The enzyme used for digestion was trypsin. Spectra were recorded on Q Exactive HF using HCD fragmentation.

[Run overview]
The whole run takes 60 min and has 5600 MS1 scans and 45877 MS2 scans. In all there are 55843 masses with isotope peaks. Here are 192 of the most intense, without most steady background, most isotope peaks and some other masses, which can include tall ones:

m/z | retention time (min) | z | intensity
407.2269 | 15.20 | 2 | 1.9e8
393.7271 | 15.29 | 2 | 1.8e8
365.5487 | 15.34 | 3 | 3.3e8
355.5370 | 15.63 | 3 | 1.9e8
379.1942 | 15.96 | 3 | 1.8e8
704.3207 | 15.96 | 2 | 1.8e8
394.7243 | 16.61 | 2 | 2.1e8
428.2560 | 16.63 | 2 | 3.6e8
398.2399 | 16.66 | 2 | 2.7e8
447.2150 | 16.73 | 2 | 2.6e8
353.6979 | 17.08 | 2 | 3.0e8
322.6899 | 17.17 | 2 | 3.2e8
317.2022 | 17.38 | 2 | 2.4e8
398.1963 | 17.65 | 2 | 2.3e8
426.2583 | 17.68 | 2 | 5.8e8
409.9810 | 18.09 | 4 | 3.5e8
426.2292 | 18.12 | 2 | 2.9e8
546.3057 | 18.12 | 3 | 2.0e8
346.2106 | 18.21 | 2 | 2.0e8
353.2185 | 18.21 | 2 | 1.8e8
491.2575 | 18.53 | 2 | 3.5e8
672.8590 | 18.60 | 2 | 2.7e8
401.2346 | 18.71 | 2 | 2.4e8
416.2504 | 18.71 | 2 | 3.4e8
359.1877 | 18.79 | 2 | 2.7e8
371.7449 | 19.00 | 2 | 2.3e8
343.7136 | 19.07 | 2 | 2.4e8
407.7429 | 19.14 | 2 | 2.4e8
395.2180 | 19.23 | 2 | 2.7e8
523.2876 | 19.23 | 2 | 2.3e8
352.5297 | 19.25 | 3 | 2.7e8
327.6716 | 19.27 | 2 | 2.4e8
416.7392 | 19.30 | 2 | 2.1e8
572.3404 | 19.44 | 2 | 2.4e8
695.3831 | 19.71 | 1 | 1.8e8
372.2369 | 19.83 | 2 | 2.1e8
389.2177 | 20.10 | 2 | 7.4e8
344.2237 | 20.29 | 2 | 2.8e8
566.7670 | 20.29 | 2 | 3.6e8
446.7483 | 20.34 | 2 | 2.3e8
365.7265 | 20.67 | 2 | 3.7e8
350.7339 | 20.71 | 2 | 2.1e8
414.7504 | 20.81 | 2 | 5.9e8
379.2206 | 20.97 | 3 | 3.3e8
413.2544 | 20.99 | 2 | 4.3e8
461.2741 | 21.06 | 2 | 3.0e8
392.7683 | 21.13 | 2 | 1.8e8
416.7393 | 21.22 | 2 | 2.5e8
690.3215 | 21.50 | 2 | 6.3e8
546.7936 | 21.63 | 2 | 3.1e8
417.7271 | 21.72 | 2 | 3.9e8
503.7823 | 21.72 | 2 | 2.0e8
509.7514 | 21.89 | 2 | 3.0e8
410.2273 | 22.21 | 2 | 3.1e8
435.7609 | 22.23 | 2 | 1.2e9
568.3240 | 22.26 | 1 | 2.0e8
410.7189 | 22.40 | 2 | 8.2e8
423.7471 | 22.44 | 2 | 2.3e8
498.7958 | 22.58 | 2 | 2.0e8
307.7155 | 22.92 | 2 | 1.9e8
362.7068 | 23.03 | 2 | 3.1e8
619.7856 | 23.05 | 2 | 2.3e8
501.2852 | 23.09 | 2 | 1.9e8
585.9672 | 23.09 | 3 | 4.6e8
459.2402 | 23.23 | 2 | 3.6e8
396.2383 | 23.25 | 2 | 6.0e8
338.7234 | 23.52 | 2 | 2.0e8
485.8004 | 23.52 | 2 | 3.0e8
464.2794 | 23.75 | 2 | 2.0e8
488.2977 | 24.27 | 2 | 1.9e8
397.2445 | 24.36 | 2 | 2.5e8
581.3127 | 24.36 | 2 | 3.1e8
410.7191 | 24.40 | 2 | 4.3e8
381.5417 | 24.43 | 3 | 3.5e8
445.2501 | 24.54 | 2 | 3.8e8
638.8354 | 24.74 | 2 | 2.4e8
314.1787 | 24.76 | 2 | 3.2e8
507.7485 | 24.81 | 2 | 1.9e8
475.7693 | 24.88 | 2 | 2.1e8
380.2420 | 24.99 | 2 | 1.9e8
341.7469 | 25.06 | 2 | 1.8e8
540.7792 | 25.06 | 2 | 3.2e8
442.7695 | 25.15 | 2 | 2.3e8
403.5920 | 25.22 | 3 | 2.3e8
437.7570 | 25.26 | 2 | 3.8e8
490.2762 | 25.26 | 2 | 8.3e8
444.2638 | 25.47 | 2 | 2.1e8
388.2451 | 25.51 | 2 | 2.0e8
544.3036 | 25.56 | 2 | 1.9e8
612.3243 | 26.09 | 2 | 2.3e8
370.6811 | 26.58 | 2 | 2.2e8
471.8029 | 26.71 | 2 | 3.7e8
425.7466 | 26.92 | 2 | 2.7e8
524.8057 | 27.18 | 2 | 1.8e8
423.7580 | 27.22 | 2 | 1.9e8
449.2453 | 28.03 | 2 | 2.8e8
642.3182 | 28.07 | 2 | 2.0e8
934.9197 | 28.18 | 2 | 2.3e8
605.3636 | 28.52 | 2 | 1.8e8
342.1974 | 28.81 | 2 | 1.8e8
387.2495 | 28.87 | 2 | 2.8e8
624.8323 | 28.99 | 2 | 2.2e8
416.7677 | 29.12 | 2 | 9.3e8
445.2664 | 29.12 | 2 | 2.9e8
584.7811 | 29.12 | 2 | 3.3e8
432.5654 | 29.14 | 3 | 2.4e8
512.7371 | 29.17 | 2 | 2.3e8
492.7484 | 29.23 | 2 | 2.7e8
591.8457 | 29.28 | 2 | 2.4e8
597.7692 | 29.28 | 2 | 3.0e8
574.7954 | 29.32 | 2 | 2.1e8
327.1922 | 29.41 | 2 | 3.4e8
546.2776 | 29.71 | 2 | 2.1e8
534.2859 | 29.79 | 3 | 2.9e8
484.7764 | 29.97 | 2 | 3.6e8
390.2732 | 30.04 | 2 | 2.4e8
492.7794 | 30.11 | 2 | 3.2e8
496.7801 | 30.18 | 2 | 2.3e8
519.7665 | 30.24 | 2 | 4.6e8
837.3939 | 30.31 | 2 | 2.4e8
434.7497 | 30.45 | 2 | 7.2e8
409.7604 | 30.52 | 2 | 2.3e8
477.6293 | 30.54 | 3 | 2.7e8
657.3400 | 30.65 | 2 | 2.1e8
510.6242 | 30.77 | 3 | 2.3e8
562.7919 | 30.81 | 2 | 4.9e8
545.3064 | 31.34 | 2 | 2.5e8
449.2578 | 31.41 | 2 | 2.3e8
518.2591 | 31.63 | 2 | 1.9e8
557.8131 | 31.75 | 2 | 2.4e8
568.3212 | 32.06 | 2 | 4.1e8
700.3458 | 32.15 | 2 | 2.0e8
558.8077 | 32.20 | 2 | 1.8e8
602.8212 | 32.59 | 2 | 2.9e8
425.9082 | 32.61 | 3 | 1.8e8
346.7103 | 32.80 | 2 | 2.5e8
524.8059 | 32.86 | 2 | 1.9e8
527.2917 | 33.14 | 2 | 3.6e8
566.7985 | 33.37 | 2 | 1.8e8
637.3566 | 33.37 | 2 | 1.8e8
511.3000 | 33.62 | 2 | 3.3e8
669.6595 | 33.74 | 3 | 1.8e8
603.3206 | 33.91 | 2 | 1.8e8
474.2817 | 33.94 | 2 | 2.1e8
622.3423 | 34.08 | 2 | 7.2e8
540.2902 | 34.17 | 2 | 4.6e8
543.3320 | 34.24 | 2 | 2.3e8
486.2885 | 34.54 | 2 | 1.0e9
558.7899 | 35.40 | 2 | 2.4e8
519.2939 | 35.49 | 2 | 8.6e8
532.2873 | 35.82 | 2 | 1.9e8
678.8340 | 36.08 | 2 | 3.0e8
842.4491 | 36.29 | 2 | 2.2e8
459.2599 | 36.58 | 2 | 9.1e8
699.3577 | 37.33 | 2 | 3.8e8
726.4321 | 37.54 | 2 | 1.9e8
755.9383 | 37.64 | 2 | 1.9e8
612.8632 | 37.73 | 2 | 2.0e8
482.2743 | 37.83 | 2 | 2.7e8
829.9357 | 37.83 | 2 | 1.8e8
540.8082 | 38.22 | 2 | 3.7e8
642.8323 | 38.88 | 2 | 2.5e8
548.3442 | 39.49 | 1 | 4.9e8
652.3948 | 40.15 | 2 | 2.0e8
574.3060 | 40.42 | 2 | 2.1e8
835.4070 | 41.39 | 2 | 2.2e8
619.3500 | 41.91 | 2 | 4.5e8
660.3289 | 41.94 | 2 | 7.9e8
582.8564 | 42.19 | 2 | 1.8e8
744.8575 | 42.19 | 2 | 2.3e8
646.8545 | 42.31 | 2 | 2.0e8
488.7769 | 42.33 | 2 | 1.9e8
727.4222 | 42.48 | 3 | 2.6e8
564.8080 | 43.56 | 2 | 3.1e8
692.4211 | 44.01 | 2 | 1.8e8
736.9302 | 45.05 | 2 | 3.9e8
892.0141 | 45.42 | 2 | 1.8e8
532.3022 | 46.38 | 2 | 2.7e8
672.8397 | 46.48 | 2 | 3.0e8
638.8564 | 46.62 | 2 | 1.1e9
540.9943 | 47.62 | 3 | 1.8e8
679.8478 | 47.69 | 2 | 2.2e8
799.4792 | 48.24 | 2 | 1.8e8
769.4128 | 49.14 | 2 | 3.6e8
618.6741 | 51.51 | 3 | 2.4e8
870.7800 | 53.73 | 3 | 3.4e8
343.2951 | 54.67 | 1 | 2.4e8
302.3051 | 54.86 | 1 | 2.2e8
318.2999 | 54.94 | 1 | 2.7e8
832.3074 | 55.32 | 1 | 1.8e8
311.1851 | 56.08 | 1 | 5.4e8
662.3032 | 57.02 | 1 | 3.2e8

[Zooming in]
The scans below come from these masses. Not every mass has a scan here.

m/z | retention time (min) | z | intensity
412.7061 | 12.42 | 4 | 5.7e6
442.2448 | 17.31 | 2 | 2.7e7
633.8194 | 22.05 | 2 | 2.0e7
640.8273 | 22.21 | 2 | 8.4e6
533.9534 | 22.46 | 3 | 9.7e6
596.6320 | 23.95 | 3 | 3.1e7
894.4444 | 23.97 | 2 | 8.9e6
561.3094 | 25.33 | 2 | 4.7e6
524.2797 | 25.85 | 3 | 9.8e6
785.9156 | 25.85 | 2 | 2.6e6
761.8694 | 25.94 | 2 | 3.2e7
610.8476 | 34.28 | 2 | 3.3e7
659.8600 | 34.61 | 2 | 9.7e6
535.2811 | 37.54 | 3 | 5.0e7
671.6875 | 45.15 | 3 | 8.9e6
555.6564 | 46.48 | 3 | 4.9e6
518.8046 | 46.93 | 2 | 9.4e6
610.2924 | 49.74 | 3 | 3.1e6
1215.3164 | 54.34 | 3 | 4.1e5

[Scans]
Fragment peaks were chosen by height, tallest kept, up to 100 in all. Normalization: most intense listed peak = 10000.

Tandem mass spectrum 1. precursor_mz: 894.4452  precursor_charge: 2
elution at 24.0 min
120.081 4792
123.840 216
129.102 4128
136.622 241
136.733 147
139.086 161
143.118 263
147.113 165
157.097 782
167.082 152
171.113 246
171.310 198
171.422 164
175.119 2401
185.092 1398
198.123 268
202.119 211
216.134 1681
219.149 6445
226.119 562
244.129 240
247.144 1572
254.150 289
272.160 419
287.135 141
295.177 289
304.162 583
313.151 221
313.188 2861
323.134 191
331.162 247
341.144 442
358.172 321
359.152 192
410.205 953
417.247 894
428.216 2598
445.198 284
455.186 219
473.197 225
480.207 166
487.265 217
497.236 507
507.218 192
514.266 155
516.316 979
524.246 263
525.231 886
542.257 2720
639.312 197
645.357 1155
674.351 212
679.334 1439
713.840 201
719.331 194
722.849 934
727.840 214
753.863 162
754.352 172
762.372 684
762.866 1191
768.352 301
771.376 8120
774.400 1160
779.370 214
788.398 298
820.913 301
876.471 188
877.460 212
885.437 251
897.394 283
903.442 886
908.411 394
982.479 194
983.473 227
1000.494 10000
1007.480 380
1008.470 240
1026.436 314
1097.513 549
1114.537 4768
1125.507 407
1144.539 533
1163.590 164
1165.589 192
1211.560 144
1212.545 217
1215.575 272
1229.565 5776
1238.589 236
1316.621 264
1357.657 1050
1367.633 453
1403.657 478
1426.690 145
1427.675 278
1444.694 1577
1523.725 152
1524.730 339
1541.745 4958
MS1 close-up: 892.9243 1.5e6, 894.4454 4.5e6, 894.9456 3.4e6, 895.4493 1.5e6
Fragment matches: 175.119 [y1 +R]; 304.162 [y2 +E]; 417.247 [y3 +L]; 516.316 [y4 +V]; 645.357 [y5 +E]; 774.400 [y6 +E]; 903.442 [y7 +E]; 1000.494 [y8 +P]; 1114.537 [y9 +N]; 1229.565 [y10 +D]; 1357.657 [y11 +K]; 679.334 [y11²⁺]; 1444.694 [y12 +S]; 722.849 [y12²⁺]; 1541.745 [y13 +P]; 771.376 [y13²⁺]; 820.913 [y14²⁺ +V]; 247.144 [b2 +FV]; 674.351 [b6]; 788.398 [b7 +N]; 287.135 [y2-NH3]; 982.479 [y8-H2O]; 983.473 [y8-NH3]; 1097.513 [y9-NH3]; 1211.560 [y10-H2O]; 1212.545 [y10-NH3]; 1426.690 [y12-H2O]; 1427.675 [y12-NH3]; 713.840 [y12-H2O²⁺]; 1523.725 [y13-H2O]; 1524.730 [y13-NH3]; 762.372 [y13-H2O²⁺]; 762.866 [y13-NH3²⁺]; 219.149 [a2]; 157.097 [PS-CO internal]; 167.082 [PS-H2O internal]; 185.092 [PS internal]; 198.123 [SK-H2O internal]; 216.134 [SK internal]; 244.129 [KD internal]; 295.177 [PSK-H2O internal]; 313.151 [SKD-H2O internal]; 313.188 [PSK internal]; 323.134 [NPE-H2O internal]; 331.162 [SKD internal]; 341.144 [NPE internal]; 358.172 [KDN internal]; 428.216 [PSKD internal]; 542.257 [PSKDN internal]; 639.312 [PSKDNP internal]; 120.081 [immonium F]
Peptide matches:
  FVPSKDNPEEEVLER 99%

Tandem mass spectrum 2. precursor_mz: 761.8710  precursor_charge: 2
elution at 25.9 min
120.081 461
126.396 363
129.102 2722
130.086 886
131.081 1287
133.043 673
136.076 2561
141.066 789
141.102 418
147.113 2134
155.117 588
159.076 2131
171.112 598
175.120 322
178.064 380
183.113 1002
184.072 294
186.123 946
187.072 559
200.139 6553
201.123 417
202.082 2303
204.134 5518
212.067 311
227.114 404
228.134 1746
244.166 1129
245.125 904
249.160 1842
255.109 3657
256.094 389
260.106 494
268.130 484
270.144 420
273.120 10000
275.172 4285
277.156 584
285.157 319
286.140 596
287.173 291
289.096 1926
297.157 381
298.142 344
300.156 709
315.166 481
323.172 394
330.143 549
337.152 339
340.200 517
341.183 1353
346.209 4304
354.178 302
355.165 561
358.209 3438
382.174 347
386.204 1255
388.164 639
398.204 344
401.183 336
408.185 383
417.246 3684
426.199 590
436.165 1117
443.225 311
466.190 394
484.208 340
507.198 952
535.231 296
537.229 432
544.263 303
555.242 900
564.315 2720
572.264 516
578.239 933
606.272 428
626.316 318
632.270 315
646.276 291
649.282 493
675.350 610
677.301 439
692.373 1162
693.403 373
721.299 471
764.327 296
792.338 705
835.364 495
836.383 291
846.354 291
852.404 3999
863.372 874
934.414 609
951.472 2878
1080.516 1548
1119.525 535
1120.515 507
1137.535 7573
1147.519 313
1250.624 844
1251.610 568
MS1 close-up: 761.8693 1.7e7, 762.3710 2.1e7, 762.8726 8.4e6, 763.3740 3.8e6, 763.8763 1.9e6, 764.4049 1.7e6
Fragment matches: no ion series assigned
Peptide matches: unidentified

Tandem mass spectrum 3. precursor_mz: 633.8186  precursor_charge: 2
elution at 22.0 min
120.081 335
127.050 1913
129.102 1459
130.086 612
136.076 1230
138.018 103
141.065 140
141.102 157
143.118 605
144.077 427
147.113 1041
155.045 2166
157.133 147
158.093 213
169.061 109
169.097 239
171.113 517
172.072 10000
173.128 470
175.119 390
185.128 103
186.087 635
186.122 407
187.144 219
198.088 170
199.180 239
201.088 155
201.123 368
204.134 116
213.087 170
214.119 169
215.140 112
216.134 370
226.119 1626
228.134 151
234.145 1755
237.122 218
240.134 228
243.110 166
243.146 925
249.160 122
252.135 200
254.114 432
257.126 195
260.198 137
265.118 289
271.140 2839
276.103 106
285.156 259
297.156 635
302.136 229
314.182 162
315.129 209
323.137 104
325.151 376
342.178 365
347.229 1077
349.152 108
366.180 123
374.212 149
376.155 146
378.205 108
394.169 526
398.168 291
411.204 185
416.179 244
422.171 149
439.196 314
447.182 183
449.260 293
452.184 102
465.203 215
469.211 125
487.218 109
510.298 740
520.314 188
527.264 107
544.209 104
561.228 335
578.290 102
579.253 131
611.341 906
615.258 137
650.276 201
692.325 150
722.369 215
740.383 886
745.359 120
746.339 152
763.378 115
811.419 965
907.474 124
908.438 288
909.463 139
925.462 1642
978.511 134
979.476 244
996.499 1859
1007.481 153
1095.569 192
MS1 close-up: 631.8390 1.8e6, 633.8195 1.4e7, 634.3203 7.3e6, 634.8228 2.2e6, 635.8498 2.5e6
Fragment matches: 147.113 [y1 +K]; 234.145 [y2 +S]; 347.229 [y3 +L]; 510.298 [y4 +Y]; 611.341 [y5 +T]; 740.383 [y6 +E]; 811.419 [y7 +A]; 925.462 [y8 +N]; 996.499 [y9 +A]; 1095.569 [y10 +V]; 172.072 [b2 +GN]; 271.140 [b3 +V]; 342.178 [b4 +A]; 129.102 [y1-H2O]; 130.086 [y1-NH3]; 216.134 [y2-H2O]; 722.369 [y6-H2O]; 908.438 [y8-NH3]; 979.476 [y9-NH3]; 155.045 [b2-NH3]; 254.114 [b3-NH3]; 325.151 [b4-NH3]; 439.196 [b5-NH3]; 144.077 [a2]; 243.146 [a3]; 314.182 [a4]; 143.118 [VA-CO internal]; 158.093 [AN-CO internal]; 171.113 [VA internal]; 173.128 [LS-CO internal]; 186.087 [AN internal]; 186.122 [NV-CO internal]; 201.088 [AE internal]; 201.123 [LS internal]; 214.119 [NV internal]; 237.122 [TY-CO internal]; 257.126 [ANA internal]; 265.118 [TY internal]; 285.156 [NVA internal]; 302.136 [AET internal]; 315.129 [NAE internal]; 378.205 [TYL internal]; 416.179 [NAET internal]; 136.076 [immonium Y]
Peptide matches:
  GNVANAETYLSK 99%

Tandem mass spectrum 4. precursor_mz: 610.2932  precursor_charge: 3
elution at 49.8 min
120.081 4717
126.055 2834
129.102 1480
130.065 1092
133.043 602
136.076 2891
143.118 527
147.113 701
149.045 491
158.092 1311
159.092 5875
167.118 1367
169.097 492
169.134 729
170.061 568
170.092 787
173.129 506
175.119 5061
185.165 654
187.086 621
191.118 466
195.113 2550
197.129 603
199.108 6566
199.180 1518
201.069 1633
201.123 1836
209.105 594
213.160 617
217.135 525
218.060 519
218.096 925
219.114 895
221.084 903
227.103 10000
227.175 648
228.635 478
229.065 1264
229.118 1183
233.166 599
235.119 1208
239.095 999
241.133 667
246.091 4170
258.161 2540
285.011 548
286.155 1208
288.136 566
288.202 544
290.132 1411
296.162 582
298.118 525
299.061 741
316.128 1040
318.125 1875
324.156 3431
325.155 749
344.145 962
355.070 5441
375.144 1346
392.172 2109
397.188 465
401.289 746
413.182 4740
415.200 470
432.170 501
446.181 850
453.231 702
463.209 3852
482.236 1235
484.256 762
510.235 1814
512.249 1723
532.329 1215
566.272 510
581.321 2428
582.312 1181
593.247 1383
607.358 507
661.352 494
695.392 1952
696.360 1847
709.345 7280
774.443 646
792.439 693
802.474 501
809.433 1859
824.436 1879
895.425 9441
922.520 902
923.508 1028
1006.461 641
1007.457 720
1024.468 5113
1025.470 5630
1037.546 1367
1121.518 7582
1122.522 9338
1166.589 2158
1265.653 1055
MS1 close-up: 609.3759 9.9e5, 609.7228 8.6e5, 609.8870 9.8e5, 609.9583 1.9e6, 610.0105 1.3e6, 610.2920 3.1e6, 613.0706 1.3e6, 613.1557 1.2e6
Fragment matches: 175.119 [y1 +R]; 453.231 [y3 +FM]; 581.321 [y4 +K]; 809.433 [y6 +LD]; 922.520 [y7 +I]; 1037.546 [y8 +D]; 1166.589 [y9 +E]; 1265.653 [y10 +V]; 246.091 [b2 +MN]; 158.092 [y1-NH3]; 229.065 [b2-NH3]; 218.096 [a2]; 120.081 [immonium F]; 159.092 [immonium W]
Peptide matches:
  MNMWVEDILDKFMR picked at isotope +1 99%

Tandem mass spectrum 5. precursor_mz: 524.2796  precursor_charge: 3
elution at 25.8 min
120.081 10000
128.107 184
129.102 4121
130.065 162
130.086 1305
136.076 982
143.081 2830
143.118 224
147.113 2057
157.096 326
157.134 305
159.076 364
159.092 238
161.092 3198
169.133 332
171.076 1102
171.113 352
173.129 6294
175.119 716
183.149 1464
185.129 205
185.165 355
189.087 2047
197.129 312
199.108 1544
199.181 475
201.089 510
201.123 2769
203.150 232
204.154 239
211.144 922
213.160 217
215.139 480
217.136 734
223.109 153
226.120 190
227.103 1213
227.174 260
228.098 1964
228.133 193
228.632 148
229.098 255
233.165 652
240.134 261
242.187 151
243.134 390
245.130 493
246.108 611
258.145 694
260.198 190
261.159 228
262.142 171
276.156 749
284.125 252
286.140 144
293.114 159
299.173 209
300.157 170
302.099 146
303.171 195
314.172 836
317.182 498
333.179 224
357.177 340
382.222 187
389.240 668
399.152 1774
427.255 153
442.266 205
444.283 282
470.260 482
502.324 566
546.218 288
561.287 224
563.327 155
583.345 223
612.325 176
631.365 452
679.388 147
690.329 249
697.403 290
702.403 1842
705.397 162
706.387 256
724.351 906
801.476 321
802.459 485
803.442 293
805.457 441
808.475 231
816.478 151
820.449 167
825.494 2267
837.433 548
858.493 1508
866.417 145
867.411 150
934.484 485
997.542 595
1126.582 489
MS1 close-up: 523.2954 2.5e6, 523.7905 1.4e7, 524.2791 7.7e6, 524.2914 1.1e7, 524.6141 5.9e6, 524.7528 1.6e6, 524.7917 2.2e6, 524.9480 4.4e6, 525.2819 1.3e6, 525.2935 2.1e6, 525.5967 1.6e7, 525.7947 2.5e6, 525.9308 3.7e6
Fragment matches: 147.113 [y1 +K]; 260.198 [y2 +L]; 444.283 [y4 +PS]; 825.494 [y7 +PQR]; 997.542 [y9 +GD]; 1126.582 [y10 +E]; 612.325 [y11²⁺ +P]; 201.123 [b2 +SL]; 129.102 [y1-H2O]; 130.086 [y1-NH3]; 242.187 [y2-H2O]; 427.255 [y4-NH3]; 808.475 [y7-NH3]; 173.129 [a2]; 284.125 [PEG internal]; 302.099 [EGD internal]; 382.222 [PQR internal]; 399.152 [PEGD internal]; 679.388 [PQRPSL internal]; 120.081 [immonium F]
Peptide matches:
  SLFPEGDPQRPSLK 99%

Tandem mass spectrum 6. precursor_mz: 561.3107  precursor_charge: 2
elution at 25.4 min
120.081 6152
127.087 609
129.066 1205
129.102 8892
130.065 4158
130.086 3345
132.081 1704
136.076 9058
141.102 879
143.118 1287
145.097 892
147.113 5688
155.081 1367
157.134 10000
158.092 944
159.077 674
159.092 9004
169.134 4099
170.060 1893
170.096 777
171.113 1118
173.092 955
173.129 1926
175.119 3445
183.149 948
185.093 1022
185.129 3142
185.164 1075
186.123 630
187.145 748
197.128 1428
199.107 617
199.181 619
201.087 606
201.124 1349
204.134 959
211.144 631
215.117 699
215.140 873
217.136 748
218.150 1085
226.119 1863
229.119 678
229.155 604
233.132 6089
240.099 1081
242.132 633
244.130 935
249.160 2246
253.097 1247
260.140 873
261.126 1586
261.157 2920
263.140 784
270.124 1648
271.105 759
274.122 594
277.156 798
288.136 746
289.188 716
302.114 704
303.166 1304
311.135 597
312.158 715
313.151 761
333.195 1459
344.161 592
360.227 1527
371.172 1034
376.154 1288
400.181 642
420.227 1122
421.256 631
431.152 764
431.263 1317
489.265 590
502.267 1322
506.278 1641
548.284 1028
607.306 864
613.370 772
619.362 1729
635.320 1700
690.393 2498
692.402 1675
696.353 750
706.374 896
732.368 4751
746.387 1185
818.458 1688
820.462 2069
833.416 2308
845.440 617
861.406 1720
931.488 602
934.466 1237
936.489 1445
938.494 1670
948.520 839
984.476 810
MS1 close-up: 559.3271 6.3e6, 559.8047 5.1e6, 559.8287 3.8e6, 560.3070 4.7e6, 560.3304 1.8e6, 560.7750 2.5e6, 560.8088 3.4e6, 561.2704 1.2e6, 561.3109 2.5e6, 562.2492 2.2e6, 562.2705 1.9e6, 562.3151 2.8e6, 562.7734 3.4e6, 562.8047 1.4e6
Fragment matches: 175.119 [y1 +R]; 506.278 [y4 +SML]; 619.362 [y5 +L]; 690.393 [y6 +A]; 818.458 [y7 +Q]; 173.092 [b2 +AT]; 158.092 [y1-NH3]; 155.081 [b2-H2O]; 145.097 [a2]
Peptide matches:
  ATQQALSMLR picked at isotope +3 85%
  other 15%

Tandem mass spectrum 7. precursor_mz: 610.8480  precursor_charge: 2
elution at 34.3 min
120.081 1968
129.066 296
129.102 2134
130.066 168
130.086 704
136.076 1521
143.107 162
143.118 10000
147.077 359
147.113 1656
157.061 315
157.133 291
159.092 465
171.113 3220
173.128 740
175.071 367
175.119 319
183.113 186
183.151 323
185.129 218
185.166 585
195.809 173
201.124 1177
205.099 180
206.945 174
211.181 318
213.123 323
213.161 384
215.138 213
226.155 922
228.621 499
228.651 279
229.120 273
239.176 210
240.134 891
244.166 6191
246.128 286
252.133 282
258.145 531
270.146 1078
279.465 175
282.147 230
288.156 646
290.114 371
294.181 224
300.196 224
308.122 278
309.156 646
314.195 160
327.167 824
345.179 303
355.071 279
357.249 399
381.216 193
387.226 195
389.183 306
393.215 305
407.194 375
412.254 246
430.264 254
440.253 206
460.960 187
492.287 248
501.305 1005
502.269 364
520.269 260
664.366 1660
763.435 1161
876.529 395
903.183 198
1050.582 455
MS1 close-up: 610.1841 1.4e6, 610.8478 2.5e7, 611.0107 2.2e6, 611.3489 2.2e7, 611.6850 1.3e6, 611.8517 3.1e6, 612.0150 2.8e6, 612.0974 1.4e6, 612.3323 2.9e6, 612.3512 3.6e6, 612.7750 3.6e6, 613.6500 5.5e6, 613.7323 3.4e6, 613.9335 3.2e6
Fragment matches: 147.113 [y1 +K]; 244.166 [y2 +P]; 357.249 [y3 +I]; 501.305 [y5 +GS]; 664.366 [y6 +Y]; 763.435 [y7 +V]; 1050.582 [y10 +SSL]; 171.113 [b2 +GL]; 258.145 [b3 +S]; 345.179 [b4 +S]; 129.102 [y1-H2O]; 130.086 [y1-NH3]; 226.155 [y2-H2O]; 240.134 [b3-H2O]; 327.167 [b4-H2O]; 440.253 [b5-H2O]; 143.118 [a2]; 147.077 [SS-CO internal]; 157.061 [SS-H2O internal]; 173.128 [LS-CO internal]; 175.071 [SS internal]; 183.113 [LS-H2O internal]; 185.166 [LV-CO internal]; 201.124 [LS internal]; 213.161 [LV internal]; 270.146 [LSS-H2O internal]; 288.156 [LSS internal]; 290.114 [YGS-H2O internal]; 308.122 [YGS internal]; 387.226 [SSLV internal]; 407.194 [VYGS internal]; 136.076 [immonium Y]
Peptide matches:
  GLSSLVYGSIPK 99%

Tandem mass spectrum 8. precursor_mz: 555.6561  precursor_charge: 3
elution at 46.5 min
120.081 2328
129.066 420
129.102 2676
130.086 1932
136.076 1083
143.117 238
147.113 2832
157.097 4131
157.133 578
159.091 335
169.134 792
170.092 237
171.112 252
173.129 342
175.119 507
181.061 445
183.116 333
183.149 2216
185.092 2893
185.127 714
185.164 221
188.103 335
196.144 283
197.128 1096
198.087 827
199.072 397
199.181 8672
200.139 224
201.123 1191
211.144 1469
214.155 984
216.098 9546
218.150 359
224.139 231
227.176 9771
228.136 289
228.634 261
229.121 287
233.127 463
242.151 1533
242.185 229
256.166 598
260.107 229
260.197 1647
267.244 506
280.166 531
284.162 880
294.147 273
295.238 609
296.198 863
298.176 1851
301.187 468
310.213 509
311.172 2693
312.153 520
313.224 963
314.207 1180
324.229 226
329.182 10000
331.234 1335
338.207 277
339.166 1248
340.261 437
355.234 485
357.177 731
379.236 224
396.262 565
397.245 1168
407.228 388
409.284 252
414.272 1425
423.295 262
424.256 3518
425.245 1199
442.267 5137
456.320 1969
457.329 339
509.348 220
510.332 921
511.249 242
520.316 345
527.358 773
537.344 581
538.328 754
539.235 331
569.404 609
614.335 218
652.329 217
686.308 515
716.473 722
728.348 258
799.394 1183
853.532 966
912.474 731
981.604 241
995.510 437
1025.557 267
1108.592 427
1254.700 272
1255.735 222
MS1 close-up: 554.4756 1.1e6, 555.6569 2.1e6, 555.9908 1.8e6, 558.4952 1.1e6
Fragment matches: 147.113 [y1 +K]; 260.197 [y2 +L]; 456.320 [y4 +PV]; 569.404 [y5 +L]; 716.473 [y6 +F]; 853.532 [y7 +H]; 1254.700 [y11]; 185.092 [b2 +SP]; 298.176 [b3 +L]; 129.102 [y1-H2O]; 130.086 [y1-NH3]; 242.185 [y2-H2O]; 280.166 [b3-H2O]; 157.097 [a2]; 120.081 [immonium F]
Peptide matches:
  SPLIAAMQHFLPVLK 99%

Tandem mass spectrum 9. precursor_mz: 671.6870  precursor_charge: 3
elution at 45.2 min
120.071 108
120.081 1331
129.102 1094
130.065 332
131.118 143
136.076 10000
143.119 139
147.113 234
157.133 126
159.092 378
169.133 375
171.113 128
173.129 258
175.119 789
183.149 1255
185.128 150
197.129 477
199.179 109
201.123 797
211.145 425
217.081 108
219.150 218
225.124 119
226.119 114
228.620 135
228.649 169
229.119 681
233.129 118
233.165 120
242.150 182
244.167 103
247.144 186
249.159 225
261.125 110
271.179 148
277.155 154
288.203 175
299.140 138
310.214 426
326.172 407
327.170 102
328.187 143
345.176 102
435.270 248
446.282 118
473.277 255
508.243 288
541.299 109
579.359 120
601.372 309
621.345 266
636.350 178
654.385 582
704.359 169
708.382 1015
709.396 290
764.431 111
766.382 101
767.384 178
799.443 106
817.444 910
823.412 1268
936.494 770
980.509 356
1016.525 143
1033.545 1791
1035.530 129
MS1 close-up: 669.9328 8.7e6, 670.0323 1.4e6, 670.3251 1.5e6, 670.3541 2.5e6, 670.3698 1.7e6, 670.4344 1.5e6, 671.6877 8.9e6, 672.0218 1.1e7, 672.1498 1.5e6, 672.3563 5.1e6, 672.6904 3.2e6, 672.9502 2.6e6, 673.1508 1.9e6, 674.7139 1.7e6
Fragment matches: 175.119 [y1 +R]; 288.203 [y2 +I]; 435.270 [y3 +F]; 621.345 [y4 +W]; 708.382 [y5 +S]; 823.412 [y6 +D]; 936.494 [y7 +L]; 1033.545 [y8 +P]; 217.081 [b2 +TD]; 345.176 [b3 +K]; 541.299 [b5 +PV]; 654.385 [b6 +L]; 817.444 [b7 +Y]; 980.509 [b8 +Y]; 271.179 [y2-NH3]; 1016.525 [y8-NH3]; 327.170 [b3-H2O]; 799.443 [b7-H2O]; 169.133 [PV-CO internal]; 183.149 [PL-CO internal]; 197.129 [PV internal]; 201.123 [LD-CO internal]; 211.145 [PL internal]; 229.119 [LD internal]; 233.129 [YP-CO internal]; 249.159 [LY-CO internal]; 261.125 [YP internal]; 277.155 [LY internal]; 310.214 [PVL internal]; 326.172 [PLD internal]; 473.277 [PVLY internal]; 120.081 [immonium F]; 136.076 [immonium Y]; 159.092 [immonium W]
Peptide matches:
  TDKPVLYYPLDSWFIR 99%

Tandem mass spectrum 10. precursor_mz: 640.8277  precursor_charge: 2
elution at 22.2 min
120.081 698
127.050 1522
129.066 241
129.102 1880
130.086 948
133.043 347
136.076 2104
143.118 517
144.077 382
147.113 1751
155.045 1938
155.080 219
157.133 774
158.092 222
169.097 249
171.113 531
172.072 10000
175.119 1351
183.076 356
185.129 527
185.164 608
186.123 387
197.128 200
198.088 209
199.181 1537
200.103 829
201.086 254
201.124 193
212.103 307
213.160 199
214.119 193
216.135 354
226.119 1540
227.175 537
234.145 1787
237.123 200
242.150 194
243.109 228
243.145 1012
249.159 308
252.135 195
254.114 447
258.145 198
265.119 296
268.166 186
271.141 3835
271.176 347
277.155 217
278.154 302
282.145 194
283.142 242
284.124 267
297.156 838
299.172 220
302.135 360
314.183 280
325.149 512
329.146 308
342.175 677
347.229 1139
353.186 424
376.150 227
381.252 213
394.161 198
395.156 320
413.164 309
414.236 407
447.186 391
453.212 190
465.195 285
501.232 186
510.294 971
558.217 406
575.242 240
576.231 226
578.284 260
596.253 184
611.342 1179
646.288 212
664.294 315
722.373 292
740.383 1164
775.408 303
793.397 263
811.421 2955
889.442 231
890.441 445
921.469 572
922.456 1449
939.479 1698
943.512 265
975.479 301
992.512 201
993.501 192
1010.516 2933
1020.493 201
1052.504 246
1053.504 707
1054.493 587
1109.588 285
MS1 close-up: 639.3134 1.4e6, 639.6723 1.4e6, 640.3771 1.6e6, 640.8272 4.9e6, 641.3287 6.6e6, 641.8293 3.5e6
Fragment matches: no ion series assigned
Peptide matches: none found

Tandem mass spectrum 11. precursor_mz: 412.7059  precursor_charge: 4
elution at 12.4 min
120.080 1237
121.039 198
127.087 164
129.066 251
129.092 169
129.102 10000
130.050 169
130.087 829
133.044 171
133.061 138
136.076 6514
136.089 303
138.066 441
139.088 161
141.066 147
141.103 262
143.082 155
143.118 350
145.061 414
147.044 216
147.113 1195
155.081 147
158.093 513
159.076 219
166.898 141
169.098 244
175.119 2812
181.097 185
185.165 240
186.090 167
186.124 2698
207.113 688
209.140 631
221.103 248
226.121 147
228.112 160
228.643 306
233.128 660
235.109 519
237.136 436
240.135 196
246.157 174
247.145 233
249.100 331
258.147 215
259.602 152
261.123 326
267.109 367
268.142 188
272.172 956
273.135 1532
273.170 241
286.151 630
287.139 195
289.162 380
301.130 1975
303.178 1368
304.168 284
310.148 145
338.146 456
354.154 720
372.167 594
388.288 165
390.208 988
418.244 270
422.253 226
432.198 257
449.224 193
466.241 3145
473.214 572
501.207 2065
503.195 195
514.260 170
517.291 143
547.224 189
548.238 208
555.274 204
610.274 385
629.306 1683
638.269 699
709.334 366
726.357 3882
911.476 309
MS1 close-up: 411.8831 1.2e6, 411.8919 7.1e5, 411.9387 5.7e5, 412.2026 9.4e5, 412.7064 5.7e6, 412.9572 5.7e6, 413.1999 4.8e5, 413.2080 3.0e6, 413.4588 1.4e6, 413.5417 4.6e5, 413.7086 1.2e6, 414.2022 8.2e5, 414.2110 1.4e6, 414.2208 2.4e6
Fragment matches: 175.119 [y1 +R]; 303.178 [y2 +Q]; 466.241 [y3 +Y]; 629.306 [y4 +Y]; 726.357 [y5 +P]; 911.476 [y7 +GK]; 301.130 [b2 +HY]; 372.167 [b3 +A]; 501.207 [b4 +E]; 638.269 [b5 +H]; 158.093 [y1-NH3]; 286.151 [y2-NH3]; 709.334 [y5-NH3]; 354.154 [b3-H2O]; 273.135 [a2]; 473.214 [a4]; 610.274 [a5]; 186.124 [GK internal]; 207.113 [YA-CO internal]; 209.140 [HV-CO internal]; 233.128 [PY-CO internal]; 235.109 [YA internal]; 237.136 [HV internal]; 249.100 [EH-H2O internal]; 261.123 [PY internal]; 267.109 [EH internal]; 338.146 [AEH internal]; 422.253 [HVGK internal]; 136.076 [immonium Y]
Peptide matches:
  HYAEHVGKPYYQR 99%

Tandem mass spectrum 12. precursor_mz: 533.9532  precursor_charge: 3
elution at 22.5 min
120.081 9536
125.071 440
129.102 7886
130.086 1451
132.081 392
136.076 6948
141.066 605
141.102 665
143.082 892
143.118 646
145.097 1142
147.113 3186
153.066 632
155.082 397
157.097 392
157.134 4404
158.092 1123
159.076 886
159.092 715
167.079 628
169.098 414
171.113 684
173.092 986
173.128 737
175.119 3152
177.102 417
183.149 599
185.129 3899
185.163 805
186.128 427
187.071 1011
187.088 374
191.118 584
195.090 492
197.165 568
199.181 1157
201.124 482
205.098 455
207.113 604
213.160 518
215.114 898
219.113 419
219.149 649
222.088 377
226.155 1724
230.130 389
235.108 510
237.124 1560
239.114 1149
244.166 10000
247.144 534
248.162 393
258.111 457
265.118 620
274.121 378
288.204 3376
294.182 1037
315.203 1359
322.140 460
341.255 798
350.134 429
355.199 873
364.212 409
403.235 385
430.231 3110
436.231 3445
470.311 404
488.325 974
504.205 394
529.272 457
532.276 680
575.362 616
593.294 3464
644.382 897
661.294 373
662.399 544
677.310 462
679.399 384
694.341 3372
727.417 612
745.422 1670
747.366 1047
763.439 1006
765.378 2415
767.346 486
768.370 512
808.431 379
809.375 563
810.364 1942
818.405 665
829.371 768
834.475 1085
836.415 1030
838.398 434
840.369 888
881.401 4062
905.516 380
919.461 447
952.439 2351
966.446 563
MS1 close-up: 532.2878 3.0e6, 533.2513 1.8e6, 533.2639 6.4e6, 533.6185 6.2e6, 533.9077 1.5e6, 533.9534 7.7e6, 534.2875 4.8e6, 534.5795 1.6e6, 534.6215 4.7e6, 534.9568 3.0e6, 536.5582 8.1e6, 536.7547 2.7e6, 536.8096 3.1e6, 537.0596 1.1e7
Fragment matches: 147.113 [y1 +K]; 244.166 [y2 +P]; 430.231 [y4 +GE]; 593.294 [y5 +Y]; 694.341 [y6 +T]; 765.378 [y7 +A]; 836.415 [y8 +A]; 341.255 [b3 +KIV]; 488.325 [b4 +F]; 575.362 [b5 +S]; 763.439 [b7 +ST]; 834.475 [b8 +A]; 905.516 [b9 +A]; 129.102 [y1-H2O]; 130.086 [y1-NH3]; 226.155 [y2-H2O]; 355.199 [y3-H2O]; 677.310 [y6-NH3]; 747.366 [y7-H2O]; 818.405 [y8-H2O]; 919.461 [y9-H2O]; 470.311 [b4-H2O]; 644.382 [b6-H2O]; 745.422 [b7-H2O]; 143.082 [AA internal]; 145.097 [TA-CO internal]; 155.082 [TA-H2O internal]; 159.076 [GE-CO internal]; 173.092 [TA internal]; 187.071 [GE internal]; 207.113 [FS-CO internal]; 213.160 [IV internal]; 219.149 [VF-CO internal]; 235.108 [FS internal]; 237.124 [TY-CO internal]; 247.144 [VF internal]; 265.118 [TY internal]; 322.140 [FSS internal]; 350.134 [YGE internal]; 120.081 [immonium F]; 136.076 [immonium Y]
Peptide matches:
  KIVFSSTAATYGEPK picked at isotope +1 99%

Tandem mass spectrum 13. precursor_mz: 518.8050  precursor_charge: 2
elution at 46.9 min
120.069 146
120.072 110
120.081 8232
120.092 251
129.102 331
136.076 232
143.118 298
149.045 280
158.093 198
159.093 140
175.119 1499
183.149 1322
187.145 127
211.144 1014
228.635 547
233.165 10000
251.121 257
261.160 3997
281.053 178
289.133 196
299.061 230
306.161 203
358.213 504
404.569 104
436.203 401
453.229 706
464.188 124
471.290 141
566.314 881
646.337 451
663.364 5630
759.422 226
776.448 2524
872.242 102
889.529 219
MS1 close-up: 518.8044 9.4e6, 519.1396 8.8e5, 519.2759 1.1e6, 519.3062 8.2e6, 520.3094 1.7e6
Fragment matches: 175.119 [y1 +R]; 306.161 [y2 +M]; 453.229 [y3 +F]; 566.314 [y4 +L]; 663.364 [y5 +P]; 776.448 [y6 +L]; 889.529 [y7 +I]; 261.160 [b2 +FI]; 471.290 [b4 +LP]; 158.093 [y1-NH3]; 289.133 [y2-NH3]; 436.203 [y3-NH3]; 646.337 [y5-NH3]; 759.422 [y6-NH3]; 233.165 [a2]; 183.149 [LP-CO internal]; 211.144 [LP internal]; 358.213 [PLF internal]; 120.081 [immonium F]
Peptide matches:
  FILPLFMR 99%

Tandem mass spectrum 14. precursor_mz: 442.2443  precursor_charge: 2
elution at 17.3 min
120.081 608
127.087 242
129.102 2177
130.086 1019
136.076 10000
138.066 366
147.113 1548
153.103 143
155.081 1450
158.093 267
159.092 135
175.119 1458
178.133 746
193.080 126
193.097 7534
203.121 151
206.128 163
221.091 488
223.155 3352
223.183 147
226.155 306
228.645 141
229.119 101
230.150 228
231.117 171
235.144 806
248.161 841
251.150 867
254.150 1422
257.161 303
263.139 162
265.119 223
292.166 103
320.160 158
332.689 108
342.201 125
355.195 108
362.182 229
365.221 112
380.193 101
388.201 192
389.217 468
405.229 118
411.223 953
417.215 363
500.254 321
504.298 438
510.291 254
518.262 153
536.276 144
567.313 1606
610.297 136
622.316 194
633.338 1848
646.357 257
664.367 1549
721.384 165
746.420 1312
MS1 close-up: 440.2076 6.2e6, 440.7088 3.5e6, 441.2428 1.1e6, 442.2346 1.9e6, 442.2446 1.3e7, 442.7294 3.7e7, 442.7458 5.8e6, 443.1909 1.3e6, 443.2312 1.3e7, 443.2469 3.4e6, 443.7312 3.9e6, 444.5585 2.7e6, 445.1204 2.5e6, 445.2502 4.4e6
Fragment matches: 175.119 [y1 +R]; 405.229 [y3 +MV]; 504.298 [y4 +V]; 633.338 [y5 +E]; 746.420 [y6 +I]; 251.150 [b2 +HI]; 380.193 [b3 +E]; 610.297 [b5 +VM]; 355.195 [b6²⁺ +V]; 158.093 [y1-NH3]; 257.161 [y2-NH3]; 388.201 [y3-NH3]; 362.182 [b3-H2O]; 223.155 [a2]; 342.201 [IEV internal]
Peptide matches:
  HIEVMVR 99%

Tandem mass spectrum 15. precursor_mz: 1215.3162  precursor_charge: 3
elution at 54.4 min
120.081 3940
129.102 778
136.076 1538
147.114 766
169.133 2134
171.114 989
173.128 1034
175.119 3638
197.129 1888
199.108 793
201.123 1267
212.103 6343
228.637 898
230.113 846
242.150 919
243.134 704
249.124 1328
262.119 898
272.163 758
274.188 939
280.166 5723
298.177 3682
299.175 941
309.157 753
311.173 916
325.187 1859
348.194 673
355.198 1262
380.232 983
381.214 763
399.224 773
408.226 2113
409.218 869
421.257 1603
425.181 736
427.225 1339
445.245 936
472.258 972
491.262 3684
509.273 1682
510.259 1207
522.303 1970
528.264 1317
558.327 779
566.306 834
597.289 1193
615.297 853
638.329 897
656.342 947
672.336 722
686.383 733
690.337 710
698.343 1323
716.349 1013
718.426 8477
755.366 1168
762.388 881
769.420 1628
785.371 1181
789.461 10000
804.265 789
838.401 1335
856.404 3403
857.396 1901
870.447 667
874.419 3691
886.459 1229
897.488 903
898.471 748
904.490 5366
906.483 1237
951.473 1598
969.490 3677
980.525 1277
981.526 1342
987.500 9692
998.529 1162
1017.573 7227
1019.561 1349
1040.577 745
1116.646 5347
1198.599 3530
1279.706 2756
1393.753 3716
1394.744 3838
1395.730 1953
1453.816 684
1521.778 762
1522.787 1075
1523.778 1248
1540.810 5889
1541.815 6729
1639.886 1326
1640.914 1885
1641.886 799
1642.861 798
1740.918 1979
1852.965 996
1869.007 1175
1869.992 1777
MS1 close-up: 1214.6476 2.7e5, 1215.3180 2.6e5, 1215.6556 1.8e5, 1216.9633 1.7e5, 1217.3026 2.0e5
Fragment matches: no ion series assigned
Peptide matches: no peptide assigned

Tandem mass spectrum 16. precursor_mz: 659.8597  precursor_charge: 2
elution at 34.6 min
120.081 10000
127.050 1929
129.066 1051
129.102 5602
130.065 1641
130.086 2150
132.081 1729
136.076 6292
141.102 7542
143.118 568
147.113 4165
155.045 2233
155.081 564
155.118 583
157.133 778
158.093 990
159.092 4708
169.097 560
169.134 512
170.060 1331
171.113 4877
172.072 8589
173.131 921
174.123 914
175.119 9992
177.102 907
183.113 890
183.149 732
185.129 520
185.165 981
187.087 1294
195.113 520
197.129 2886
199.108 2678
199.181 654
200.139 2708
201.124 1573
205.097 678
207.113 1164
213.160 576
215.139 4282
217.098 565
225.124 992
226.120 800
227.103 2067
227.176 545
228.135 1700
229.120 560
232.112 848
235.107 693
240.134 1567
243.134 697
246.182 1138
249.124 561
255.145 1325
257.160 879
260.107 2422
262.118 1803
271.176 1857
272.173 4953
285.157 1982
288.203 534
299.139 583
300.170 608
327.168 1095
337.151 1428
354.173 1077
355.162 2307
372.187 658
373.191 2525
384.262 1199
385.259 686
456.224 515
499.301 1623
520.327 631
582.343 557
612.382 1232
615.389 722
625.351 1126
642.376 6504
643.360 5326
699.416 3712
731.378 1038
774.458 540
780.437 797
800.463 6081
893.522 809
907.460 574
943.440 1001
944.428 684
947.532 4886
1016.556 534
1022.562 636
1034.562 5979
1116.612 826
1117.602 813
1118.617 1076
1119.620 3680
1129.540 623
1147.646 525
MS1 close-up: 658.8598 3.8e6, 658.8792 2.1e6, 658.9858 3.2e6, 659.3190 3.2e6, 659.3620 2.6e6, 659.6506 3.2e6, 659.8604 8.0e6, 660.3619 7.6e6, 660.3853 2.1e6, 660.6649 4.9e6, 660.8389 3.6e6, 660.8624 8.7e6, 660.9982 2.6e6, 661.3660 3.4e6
Fragment matches: 175.119 [y1 +R]; 272.173 [y2 +P]; 385.259 [y3 +L]; 499.301 [y4 +N]; 612.382 [y5 +I]; 699.416 [y6 +S]; 800.463 [y7 +T]; 947.532 [y8 +F]; 1034.562 [y9 +S]; 1147.646 [y10 +L]; 172.072 [b2 +GN]; 285.157 [b3 +L]; 372.187 [b4 +S]; 158.093 [y1-NH3]; 255.145 [y2-NH3]; 1016.556 [y9-H2O]; 155.045 [b2-NH3]; 354.173 [b4-H2O]; 355.162 [b4-NH3]; 257.160 [a3]; 120.081 [immonium F]
Peptide matches:
  GNLSFTSINLPR 99%

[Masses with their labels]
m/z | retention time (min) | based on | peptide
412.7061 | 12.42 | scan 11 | HYAEHVGKPYYQR
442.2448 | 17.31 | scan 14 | HIEVMVR
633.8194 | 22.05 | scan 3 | GNVANAETYLSK
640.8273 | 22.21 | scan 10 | unknown
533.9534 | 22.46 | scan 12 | KIVFSSTAATYGEPK picked at isotope +1
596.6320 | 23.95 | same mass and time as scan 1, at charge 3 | FVPSKDNPEEEVLER
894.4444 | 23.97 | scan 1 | FVPSKDNPEEEVLER
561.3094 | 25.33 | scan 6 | ATQQALSMLR picked at isotope +3
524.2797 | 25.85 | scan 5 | SLFPEGDPQRPSLK
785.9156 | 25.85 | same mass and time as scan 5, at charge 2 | SLFPEGDPQRPSLK
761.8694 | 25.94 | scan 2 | unknown
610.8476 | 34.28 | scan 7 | GLSSLVYGSIPK
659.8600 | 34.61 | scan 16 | GNLSFTSINLPR
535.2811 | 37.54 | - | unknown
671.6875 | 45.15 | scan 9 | TDKPVLYYPLDSWFIR
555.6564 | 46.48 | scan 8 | SPLIAAMQHFLPVLK
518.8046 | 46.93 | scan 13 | FILPLFMR
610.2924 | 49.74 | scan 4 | MNMWVEDILDKFMR picked at isotope +1
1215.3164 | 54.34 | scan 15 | unknown